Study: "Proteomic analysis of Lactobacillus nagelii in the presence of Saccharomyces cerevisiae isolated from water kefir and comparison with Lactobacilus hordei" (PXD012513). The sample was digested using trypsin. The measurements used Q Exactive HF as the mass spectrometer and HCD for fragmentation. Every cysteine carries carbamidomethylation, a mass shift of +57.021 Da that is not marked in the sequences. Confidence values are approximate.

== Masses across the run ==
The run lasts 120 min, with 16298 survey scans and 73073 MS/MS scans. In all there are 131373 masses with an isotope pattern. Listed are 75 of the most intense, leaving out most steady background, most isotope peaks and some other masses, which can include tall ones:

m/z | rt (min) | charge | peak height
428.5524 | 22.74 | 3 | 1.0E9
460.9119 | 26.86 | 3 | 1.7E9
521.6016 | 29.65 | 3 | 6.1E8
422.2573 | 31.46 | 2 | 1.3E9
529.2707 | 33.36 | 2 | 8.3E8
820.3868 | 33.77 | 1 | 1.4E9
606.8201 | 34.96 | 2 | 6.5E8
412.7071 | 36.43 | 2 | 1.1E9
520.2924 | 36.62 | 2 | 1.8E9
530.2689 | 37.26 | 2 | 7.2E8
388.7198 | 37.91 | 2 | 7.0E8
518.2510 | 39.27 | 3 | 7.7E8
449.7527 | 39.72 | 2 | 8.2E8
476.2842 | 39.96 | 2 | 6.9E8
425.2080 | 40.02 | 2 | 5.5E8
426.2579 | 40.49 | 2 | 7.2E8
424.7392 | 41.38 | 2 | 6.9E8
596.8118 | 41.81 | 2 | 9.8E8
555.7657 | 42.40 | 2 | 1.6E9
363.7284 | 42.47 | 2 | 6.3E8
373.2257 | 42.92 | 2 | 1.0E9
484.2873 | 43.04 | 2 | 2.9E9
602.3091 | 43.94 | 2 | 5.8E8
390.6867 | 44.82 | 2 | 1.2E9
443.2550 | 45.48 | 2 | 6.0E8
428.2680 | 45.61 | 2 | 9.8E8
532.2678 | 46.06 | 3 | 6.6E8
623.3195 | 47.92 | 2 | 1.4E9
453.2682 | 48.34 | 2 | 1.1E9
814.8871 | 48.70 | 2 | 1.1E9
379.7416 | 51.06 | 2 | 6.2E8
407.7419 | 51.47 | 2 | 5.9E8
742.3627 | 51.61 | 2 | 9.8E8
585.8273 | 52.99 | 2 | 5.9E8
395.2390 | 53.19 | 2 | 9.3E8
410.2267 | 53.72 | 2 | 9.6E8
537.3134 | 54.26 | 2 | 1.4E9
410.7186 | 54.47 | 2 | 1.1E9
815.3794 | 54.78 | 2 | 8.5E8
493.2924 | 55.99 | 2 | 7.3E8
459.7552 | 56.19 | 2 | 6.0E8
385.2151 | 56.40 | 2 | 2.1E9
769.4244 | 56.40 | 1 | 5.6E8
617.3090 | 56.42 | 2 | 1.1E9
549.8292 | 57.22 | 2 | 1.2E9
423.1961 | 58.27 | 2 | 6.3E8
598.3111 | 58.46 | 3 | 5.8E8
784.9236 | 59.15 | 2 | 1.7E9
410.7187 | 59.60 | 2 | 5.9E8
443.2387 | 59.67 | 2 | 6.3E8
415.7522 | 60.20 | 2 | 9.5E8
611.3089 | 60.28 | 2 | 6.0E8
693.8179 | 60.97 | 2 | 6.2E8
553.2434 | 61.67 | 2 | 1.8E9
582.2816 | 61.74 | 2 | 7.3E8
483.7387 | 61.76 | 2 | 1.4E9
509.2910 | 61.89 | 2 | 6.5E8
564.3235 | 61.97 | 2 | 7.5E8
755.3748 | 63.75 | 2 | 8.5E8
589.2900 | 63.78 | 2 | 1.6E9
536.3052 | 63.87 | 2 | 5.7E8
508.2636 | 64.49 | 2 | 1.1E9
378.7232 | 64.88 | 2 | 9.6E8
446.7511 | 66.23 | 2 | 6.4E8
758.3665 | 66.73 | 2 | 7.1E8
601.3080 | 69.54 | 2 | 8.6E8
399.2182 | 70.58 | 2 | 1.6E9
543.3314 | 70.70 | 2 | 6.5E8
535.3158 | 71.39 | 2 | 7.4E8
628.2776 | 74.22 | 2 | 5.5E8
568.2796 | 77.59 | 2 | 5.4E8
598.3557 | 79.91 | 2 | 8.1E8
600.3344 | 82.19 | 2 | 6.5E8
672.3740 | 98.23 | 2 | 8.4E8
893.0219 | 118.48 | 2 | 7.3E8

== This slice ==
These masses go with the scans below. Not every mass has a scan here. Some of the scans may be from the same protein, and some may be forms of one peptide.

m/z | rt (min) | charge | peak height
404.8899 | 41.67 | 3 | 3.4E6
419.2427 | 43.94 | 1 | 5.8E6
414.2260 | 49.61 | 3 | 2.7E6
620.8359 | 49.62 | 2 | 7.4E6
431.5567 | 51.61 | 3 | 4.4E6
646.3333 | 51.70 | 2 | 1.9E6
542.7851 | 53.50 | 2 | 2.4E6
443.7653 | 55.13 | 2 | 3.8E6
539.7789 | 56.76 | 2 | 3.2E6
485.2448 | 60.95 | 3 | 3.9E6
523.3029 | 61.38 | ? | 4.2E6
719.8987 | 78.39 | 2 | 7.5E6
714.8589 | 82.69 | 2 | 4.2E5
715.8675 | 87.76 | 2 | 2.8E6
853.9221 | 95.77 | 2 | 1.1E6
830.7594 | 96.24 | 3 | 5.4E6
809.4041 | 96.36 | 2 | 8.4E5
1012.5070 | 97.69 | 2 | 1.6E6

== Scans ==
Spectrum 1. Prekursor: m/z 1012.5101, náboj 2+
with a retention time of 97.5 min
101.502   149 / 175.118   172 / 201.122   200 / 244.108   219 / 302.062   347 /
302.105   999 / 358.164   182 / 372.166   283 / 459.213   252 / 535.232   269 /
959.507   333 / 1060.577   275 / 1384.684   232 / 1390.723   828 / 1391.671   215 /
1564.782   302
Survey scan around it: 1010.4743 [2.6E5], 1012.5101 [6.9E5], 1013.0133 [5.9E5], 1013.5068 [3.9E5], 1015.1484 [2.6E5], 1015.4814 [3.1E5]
Leading candidate: GWQYVTTQTGPLTLAMEK
How sure: fairly high
Explained peaks:
959.507: y9
1060.577: y10
1390.723: y13
244.108: b2
372.166: b3
535.232: b4
201.122: int. VT

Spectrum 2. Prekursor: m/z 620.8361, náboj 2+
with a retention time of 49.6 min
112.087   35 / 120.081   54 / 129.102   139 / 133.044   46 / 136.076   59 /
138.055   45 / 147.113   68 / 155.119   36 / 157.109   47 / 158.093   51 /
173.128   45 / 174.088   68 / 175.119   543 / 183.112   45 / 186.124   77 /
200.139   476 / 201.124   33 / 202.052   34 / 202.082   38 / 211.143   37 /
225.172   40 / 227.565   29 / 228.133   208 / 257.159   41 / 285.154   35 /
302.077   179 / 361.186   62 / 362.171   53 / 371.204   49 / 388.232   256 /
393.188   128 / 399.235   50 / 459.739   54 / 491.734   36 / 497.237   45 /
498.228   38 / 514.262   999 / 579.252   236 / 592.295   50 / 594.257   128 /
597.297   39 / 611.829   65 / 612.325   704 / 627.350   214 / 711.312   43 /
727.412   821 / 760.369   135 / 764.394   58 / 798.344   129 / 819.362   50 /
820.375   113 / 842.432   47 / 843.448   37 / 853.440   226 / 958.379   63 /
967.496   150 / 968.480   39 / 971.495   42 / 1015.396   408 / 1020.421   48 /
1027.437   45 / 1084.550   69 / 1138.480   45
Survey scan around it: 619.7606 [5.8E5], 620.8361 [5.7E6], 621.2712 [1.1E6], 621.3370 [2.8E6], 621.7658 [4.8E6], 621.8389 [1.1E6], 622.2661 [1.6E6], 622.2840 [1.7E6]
Leading candidate: RLEDLPENVR
How sure: high
Explained peaks:
175.119: y1
388.232: y3
727.412: y6
842.432: y7
971.495: y8
1084.550: y9
399.235: b3
514.262: b4
627.350: b5
853.440: b7
967.496: b8
157.109: y1-H2O
158.093: y1-NH3
257.159: y2-NH3
371.204: y3-NH3
597.297: y5-NH3
497.237: b4-NH3
611.829: precursor-H2O(2+)
612.325: precursor-NH3(2+)
211.143: int. LP
112.087: R-NH3 immonium

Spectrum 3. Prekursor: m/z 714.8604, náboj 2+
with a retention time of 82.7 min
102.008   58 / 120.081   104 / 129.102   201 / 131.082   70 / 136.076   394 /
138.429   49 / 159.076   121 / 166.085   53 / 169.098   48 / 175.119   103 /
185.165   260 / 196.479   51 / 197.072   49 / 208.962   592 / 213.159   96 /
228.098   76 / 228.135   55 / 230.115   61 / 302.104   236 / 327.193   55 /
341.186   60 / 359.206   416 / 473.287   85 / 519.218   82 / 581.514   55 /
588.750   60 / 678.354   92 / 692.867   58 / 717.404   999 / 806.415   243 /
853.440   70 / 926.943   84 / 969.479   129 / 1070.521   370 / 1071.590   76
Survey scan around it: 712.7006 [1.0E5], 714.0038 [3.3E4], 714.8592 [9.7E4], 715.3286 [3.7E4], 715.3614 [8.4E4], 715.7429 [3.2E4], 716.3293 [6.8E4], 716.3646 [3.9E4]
Leading candidate: SASITYQLFNER
How sure: high
Explained peaks:
175.119: y1
678.354: y5
806.415: y6
969.479: y7
1070.521: y8
159.076: b2
228.098: b3-H2O
131.082: a2
120.081: F immonium
136.076: Y immonium

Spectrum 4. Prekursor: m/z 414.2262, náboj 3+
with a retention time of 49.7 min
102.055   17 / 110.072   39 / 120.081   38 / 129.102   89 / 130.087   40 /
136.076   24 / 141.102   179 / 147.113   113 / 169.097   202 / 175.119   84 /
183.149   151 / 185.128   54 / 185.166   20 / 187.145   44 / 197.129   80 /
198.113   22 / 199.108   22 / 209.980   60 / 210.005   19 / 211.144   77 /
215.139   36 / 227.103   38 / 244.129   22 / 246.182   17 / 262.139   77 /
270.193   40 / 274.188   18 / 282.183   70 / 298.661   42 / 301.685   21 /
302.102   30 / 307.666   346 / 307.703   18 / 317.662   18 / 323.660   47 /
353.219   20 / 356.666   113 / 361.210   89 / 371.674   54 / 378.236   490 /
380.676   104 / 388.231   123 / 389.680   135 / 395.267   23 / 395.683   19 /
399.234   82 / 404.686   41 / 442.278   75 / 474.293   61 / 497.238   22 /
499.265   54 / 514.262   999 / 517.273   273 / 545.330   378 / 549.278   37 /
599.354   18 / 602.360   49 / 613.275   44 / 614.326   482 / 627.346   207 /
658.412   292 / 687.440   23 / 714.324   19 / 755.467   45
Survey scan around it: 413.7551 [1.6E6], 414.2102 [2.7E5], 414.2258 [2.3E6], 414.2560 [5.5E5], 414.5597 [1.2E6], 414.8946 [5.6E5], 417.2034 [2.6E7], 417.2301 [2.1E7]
The same neutral mass as scan 2, at another charge and at about the same time. Recurring here: that scan's b3, b4, b5, y1 and y3.
Leading candidate: RLEDLPENVR
How sure: high
Explained peaks:
175.119: y1
274.188: y2
388.231: y3
517.273: y4
614.326: y5
307.666: y5(2+)
270.193: b2
399.234: b3
514.262: b4
627.346: b5
499.265: y4-H2O
298.661: y5-H2O(2+)
497.238: b4-NH3
599.354: a5
183.149: int. LP-CO
199.108: int. PE-CO
211.144: int. LP
227.103: int. PE
102.055: E immonium
Probable co-eluting peptide: APIAIVDK, 2+, precursor 413.75. Ions: y1 147.113, b2 169.097, y2 262.139, b3 282.183, b4 353.219, y3 361.210, y4 474.293, y5 545.330, y6 658.412, y7 755.467

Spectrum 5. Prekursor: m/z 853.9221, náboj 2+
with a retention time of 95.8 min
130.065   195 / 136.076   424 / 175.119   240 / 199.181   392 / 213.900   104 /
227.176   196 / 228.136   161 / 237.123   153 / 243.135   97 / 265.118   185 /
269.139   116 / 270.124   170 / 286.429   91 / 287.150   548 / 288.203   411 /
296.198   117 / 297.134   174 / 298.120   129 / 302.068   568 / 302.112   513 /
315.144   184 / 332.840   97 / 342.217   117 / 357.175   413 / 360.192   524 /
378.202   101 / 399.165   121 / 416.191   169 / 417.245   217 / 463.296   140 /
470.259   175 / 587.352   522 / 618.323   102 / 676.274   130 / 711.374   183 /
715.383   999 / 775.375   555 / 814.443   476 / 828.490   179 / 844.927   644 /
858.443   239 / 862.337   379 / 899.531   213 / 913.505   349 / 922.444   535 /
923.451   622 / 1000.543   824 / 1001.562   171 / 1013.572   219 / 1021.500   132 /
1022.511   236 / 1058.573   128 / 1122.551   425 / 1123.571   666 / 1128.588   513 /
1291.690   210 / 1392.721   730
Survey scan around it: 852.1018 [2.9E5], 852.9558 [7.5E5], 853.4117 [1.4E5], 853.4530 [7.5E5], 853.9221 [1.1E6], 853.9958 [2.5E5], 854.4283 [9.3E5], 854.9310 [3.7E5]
Leading candidate: QWTYDNAIQGLEIR
How sure: fairly high
Explained peaks:
175.119: y1
288.203: y2
417.245: y3
587.352: y5
828.490: y7
899.531: y8
1013.572: y9
1128.588: y10
1392.721: y12
315.144: b2
416.191: b3
297.134: b2-H2O
298.120: b2-NH3
399.165: b3-NH3
676.274: b5-H2O
862.337: b7-NH3
287.150: a2
844.927: precursor-H2O(2+)
136.076: Y immonium

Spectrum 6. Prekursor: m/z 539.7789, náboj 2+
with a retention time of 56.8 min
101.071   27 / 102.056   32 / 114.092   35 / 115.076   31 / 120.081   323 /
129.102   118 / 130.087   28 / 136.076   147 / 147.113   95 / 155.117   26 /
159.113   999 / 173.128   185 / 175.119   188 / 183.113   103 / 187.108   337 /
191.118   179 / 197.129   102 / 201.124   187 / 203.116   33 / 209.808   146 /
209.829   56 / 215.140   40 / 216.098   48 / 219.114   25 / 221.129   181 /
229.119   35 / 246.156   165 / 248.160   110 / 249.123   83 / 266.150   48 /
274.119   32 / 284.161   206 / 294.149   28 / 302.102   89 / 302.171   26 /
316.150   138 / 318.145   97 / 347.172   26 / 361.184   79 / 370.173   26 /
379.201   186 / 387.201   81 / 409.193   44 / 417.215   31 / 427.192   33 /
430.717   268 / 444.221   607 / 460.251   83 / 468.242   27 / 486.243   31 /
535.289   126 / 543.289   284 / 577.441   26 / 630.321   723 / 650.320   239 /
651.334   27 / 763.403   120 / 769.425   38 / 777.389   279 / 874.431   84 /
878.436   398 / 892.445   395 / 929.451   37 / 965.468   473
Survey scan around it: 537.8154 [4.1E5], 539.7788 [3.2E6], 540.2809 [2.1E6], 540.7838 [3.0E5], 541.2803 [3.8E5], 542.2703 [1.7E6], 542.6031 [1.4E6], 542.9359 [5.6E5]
Leading candidate: ISTFSVGPDR
How sure: high
Explained peaks:
175.119: y1
387.201: y3
444.221: y4
543.289: y5
630.321: y6
777.389: y7
878.436: y8
965.468: y9
201.124: b2
302.171: b3
370.173: y3-NH3
427.192: y4-NH3
430.717: y8-H2O(2+)
183.113: b2-H2O
284.161: b3-H2O
173.128: a2
221.129: int. TF-CO
249.123: int. TF
120.081: F immonium
Probable co-eluting peptide: SVEIDGVMTK, 2+, precursor 539.78. Ions: y1 147.113, b2 187.108, y2 248.160, b3 316.150, y3 379.201, y5 535.289, y6 650.320, y7 763.403, y8 892.445

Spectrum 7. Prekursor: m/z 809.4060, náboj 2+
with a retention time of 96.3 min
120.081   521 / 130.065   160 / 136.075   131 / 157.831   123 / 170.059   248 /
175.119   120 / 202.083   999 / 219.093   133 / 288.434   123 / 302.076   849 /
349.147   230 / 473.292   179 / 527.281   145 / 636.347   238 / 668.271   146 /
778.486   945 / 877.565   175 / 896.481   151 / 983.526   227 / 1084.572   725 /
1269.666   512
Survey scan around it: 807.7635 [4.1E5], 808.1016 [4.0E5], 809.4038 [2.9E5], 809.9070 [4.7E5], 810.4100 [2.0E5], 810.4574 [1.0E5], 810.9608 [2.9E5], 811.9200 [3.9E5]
Leading candidate: SNFGQTSFLYNALR
How sure: high
Explained peaks:
175.119: y1
473.292: y4
636.347: y5
896.481: y7
983.526: y8
1084.572: y9
1269.666: y11
202.083: b2
349.147: b3
120.081: F immonium
136.075: Y immonium

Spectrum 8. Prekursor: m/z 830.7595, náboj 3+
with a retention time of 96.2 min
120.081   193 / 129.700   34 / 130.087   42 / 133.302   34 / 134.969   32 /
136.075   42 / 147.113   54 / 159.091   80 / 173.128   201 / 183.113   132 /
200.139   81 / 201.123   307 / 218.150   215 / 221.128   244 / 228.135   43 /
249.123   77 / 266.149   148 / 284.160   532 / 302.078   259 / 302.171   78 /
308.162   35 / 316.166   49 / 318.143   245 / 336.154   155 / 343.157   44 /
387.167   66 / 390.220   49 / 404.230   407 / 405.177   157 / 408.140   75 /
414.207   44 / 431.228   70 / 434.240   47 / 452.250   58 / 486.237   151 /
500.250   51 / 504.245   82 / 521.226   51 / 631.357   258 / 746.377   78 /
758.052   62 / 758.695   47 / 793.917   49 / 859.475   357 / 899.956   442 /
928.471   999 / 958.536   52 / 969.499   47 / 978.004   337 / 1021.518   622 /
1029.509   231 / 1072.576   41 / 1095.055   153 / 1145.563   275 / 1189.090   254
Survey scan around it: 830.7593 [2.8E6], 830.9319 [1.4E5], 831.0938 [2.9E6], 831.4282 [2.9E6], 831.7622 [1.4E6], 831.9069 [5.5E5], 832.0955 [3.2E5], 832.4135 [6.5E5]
Leading candidate: ISTFSVGPDREQTNVLDNIWAK
How sure: high
Explained peaks:
147.113: y1
218.150: y2
404.230: y3
631.357: y5
746.377: y6
859.475: y7
958.536: y8
1072.576: y9
793.917: y13(2+)
899.956: y15(2+)
928.471: y16(2+)
978.004: y17(2+)
1021.518: y18(2+)
1095.055: y19(2+)
1189.090: y21(2+)
201.123: b2
302.171: b3
130.087: y1-NH3
200.139: y2-H2O
183.113: b2-H2O
284.160: b3-H2O
431.228: b4-H2O
173.128: a2
221.128: int. TF-CO
228.135: int. NI
249.123: int. TF
318.143: int. STF-H2O
336.154: int. STF
414.207: int. REQ
120.081: F immonium
159.091: W immonium

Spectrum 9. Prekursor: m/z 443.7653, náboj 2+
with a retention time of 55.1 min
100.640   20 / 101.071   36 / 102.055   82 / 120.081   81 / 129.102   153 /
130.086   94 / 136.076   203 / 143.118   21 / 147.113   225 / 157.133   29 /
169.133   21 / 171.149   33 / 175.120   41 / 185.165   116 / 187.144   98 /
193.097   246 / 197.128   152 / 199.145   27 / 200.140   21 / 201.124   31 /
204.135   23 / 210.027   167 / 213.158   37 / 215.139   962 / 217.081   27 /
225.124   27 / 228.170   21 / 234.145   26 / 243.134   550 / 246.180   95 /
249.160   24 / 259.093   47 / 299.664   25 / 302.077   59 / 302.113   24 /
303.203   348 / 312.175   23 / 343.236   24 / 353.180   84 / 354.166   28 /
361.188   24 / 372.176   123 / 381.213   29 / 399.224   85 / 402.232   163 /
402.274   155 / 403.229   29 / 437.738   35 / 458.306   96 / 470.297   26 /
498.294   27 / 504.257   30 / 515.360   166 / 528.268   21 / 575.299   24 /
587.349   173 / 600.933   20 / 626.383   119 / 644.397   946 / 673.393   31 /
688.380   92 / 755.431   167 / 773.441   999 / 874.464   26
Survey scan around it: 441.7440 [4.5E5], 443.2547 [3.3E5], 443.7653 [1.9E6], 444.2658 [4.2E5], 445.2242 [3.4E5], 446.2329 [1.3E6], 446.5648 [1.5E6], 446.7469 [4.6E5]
Leading candidate: IEELVGVK
How sure: high
Explained peaks:
147.113: y1
246.180: y2
303.203: y3
402.274: y4
515.360: y5
644.397: y6
773.441: y7
243.134: b2
372.176: b3
129.102: y1-H2O
130.086: y1-NH3
228.170: y2-H2O
626.383: y6-H2O
755.431: y7-H2O
225.124: b2-H2O
354.166: b3-H2O
215.139: a2
185.165: int. LV-CO
213.158: int. LV
259.093: int. EE
399.224: int. ELVG
102.055: E immonium

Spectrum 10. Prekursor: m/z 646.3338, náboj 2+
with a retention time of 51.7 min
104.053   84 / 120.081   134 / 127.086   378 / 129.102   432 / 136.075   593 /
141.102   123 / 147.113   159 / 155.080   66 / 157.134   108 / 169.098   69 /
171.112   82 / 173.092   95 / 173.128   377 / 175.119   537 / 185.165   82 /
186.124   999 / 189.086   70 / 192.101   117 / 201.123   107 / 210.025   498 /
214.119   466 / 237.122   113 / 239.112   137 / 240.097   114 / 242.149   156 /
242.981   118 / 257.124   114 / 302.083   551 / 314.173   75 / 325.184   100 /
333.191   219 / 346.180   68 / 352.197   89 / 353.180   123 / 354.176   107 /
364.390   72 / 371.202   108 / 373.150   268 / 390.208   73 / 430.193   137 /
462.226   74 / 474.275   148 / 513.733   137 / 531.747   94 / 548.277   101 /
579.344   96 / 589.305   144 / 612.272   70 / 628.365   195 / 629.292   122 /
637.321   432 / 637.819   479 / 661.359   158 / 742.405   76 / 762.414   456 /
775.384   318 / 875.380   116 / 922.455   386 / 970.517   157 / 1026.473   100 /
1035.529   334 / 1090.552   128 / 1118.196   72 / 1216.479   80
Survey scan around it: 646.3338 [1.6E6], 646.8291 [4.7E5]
Leading candidate: QQIFWDGNKR
How sure: fairly high
Explained peaks:
175.119: y1
474.275: y4
589.305: y5
775.384: y6
922.455: y7
1035.529: y8
257.124: b2
239.112: b2-H2O
240.097: b2-NH3
352.197: b3-H2O
353.180: b3-NH3
637.321: precursor-H2O(2+)
637.819: precursor-NH3(2+)
120.081: F immonium

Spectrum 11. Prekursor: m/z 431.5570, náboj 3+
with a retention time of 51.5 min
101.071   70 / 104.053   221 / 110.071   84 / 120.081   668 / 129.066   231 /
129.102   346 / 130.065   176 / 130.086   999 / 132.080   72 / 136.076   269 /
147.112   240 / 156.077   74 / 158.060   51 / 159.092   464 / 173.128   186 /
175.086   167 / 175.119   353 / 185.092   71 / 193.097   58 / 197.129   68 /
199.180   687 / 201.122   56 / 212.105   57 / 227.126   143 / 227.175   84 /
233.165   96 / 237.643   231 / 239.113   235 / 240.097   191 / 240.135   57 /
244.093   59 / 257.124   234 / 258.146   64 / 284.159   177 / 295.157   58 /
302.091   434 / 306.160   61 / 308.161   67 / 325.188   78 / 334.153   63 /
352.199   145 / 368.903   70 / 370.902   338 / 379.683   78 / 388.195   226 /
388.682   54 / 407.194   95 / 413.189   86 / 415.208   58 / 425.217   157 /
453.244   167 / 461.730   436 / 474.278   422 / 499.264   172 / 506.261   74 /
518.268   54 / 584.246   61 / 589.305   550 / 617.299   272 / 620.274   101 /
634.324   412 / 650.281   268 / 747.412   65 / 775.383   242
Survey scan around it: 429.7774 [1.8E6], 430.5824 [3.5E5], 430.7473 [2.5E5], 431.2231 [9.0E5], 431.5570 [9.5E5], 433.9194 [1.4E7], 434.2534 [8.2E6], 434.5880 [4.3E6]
Leading candidate: QQIFWDGNKR via the M+1 peak
How sure: high
Explained peaks:
175.119: y1
474.278: y4
237.643: y4(2+)
589.305: y5
295.157: y5(2+)
775.383: y6
388.195: y6(2+)
461.730: y7(2+)
518.268: y8(2+)
257.124: b2
379.683: y6-NH3(2+)
239.113: b2-H2O
240.097: b2-NH3
352.199: b3-H2O
499.264: b4-H2O
101.071: a1
425.217: precursor-H2O(3+)
120.081: F immonium
159.092: W immonium

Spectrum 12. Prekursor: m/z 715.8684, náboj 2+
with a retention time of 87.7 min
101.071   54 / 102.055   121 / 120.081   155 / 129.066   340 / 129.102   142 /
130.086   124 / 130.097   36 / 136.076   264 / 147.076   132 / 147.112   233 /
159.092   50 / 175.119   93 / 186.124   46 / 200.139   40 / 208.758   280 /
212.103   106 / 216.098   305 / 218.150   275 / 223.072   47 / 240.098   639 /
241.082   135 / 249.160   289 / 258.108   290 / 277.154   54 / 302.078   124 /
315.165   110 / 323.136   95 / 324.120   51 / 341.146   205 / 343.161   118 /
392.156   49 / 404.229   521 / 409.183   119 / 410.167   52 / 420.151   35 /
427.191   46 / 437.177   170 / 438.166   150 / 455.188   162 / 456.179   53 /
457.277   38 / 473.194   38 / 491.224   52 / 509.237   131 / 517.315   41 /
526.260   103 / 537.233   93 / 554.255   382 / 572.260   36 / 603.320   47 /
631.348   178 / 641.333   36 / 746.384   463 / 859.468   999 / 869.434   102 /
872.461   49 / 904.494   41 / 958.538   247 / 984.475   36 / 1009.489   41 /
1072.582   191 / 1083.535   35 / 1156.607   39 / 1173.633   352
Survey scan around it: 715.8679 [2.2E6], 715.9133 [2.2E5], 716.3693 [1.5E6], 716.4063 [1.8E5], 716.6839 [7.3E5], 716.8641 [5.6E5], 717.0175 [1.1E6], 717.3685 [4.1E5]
Relative to scan 8, this peptide measures about 1059.53 Da lighter. Shared peaks include scan 8's y1, y2, y3, y5, y6, y7, y8 and y9.
Leading candidate: EQTNVLDNIWAK
How sure: high
Explained peaks:
147.112: y1
218.150: y2
404.229: y3
517.315: y4
631.348: y5
746.384: y6
859.468: y7
958.538: y8
1072.582: y9
1173.633: y10
258.108: b2
473.194: b4
572.260: b5
129.102: y1-H2O
130.086: y1-NH3
200.139: y2-H2O
1156.607: y10-NH3
240.098: b2-H2O
241.082: b2-NH3
341.146: b3-H2O
455.188: b4-H2O
456.179: b4-NH3
554.255: b5-H2O
1009.489: b9-H2O
102.055: a1
216.098: int. TN
315.165: int. TNV
343.161: int. LDN
101.071: Q immonium
159.092: W immonium

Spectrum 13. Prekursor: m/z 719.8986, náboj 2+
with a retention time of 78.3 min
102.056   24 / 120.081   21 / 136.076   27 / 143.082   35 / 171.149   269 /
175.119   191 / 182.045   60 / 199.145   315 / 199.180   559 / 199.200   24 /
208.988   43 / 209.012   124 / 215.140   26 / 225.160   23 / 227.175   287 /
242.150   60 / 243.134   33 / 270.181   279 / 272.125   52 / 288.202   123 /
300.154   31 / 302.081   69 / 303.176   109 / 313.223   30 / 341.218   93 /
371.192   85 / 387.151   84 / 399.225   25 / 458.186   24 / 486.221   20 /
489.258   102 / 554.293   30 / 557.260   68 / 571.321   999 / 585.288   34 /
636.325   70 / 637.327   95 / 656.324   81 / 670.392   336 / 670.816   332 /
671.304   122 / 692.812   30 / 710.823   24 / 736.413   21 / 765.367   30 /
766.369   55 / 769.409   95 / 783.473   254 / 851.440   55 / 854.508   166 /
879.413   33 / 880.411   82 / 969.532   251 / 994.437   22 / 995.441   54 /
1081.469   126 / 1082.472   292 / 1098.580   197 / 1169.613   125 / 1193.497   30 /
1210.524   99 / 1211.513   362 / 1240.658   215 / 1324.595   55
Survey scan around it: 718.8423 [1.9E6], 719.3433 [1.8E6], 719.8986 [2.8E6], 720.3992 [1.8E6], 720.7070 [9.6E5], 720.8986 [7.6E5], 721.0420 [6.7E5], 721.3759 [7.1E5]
Leading candidate: VVAAEDALVPGELR
How sure: high
Explained peaks:
175.119: y1
288.202: y2
571.321: y5
670.392: y6
783.473: y7
854.508: y8
969.532: y9
1098.580: y10
1169.613: y11
1240.658: y12
199.145: b2
270.181: b3
341.218: b4
585.288: b6
656.324: b7
769.409: b8
554.293: y5-NH3
171.149: a2
313.223: a4
143.082: int. AA
215.140: int. EL-CO
242.150: int. VAA
243.134: int. EL
272.125: int. AAE
300.154: int. DAL
371.192: int. VAAE
387.151: int. AAED
399.225: int. DALV
102.056: E immonium
Probable co-eluting peptide: LLESDNEFWQR, 2+, precursor 718.84. Ions: b2 227.175, y2 303.176, y3 489.258, y4 636.325, y5 765.367, y6 879.413, y7 994.437, y8 1081.469

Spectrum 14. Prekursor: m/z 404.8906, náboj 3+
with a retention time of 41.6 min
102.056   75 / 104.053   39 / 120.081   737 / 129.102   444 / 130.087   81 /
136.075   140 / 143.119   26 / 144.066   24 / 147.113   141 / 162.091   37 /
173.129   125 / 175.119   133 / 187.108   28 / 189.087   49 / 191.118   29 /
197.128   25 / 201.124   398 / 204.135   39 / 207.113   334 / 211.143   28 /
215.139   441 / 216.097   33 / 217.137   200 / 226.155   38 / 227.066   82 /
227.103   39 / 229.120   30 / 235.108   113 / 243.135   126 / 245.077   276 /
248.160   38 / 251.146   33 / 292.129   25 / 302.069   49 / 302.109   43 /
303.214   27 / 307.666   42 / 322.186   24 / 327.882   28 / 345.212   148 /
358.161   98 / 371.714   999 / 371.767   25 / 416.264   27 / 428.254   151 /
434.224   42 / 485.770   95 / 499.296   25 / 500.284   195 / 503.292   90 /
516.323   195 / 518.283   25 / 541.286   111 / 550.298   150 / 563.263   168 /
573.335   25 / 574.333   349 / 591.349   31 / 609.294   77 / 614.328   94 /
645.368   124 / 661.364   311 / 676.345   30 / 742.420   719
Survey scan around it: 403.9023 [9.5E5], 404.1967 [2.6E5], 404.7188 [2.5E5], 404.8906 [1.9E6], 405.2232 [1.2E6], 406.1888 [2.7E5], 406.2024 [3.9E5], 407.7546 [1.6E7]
Leading candidate: LEDLPENVRK
How sure: high
Explained peaks:
147.113: y1
303.214: y2
516.323: y4
645.368: y5
742.420: y6
371.714: y6(2+)
428.254: y7(2+)
485.770: y8(2+)
243.135: b2
358.161: b3
129.102: y1-H2O
130.087: y1-NH3
499.296: y4-NH3
541.286: y9-H2O(2+)
215.139: a2
102.056: E immonium

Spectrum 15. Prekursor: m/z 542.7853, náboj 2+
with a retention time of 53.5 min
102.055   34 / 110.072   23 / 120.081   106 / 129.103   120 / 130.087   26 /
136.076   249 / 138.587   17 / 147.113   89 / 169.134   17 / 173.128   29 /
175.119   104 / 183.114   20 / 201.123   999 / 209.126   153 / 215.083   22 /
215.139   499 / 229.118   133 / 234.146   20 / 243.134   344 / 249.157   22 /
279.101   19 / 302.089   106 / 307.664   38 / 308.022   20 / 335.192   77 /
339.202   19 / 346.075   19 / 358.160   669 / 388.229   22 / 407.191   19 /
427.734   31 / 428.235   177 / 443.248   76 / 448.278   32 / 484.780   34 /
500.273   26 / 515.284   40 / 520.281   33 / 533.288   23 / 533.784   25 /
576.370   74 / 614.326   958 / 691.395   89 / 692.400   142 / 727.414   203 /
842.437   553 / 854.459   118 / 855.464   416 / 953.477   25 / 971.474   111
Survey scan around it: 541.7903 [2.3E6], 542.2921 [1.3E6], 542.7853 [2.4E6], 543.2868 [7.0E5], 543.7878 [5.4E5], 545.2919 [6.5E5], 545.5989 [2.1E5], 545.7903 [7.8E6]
Relative to scan 14, the neutral mass is about 128.09 Da lighter. Shared peaks include scan 14's b2 and b3. Shifted by that mass, divided by the ion's charge: scan 14's y2 to 175.119 (y1 here), y4 to 388.229 (y3 here), y6 to 614.326 (y5 here), y6(2+) to 307.664 (y5(2+) here).
Leading candidate: LEDLPENVR
How sure: high
Explained peaks:
175.119: y1
388.229: y3
614.326: y5
307.664: y5(2+)
727.414: y6
842.437: y7
971.474: y8
243.134: b2
358.160: b3
953.477: y8-H2O
215.139: a2
533.784: precursor-H2O(2+)
201.123: int. DL-CO
229.118: int. DL
102.055: E immonium

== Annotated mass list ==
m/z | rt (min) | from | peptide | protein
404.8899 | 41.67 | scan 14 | LEDLPENVRK | purA
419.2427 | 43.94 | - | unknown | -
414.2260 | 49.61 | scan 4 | RLEDLPENVR | purA
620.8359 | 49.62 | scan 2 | RLEDLPENVR | purA
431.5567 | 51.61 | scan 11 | QQIFWDGNKR via the M+1 peak | Filamentation induced by cAMP protein fic (A0A3Q8CL85)
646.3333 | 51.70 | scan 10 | QQIFWDGNKR | Filamentation induced by cAMP protein fic (A0A3Q8CL85)
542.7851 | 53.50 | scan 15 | LEDLPENVR | purA
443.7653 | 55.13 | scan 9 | IEELVGVK | purA
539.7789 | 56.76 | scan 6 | ISTFSVGPDR | purA
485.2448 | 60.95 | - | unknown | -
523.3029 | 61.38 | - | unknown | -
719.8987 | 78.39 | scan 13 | VVAAEDALVPGELR | Filamentation induced by cAMP protein fic (A0A3Q8CL85)
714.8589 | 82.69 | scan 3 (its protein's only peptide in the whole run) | SASITYQLFNER | Helicase Helix-turn-helix domain-containing protein (A0A3S6QP91) (rests on one peptide)
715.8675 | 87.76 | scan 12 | EQTNVLDNIWAK | purA
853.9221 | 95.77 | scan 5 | QWTYDNAIQGLEIR | Filamentation induced by cAMP protein fic (A0A3Q8CL85)
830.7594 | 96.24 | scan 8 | ISTFSVGPDREQTNVLDNIWAK | purA
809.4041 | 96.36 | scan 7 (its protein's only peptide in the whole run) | SNFGQTSFLYNALR | Glycine/betaine ABC transporter permease (A0A3Q8CL61) (rests on one peptide)
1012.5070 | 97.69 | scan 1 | GWQYVTTQTGPLTLAMEK | Filamentation induced by cAMP protein fic (A0A3Q8CL85)

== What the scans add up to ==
- Scans 1, 5, 10, 11 and 13: 4 peptides of Filamentation induced by cAMP protein fic (BSQ49_12510, A0A3Q8CL85, Liquorilactobacillus hordei). These scans cover residues 72-89, 94-107, 160-169 and 215-228 of its 251 residues.
- Scans 2, 4, 6, 8, 9, 12, 14 and 15: 7 peptides of Adenylosuccinate synthetase (purA, A0A3Q8CWR7, Liquorilactobacillus hordei). These scans cover residues 385-395 and 400-429 of its 430 residues.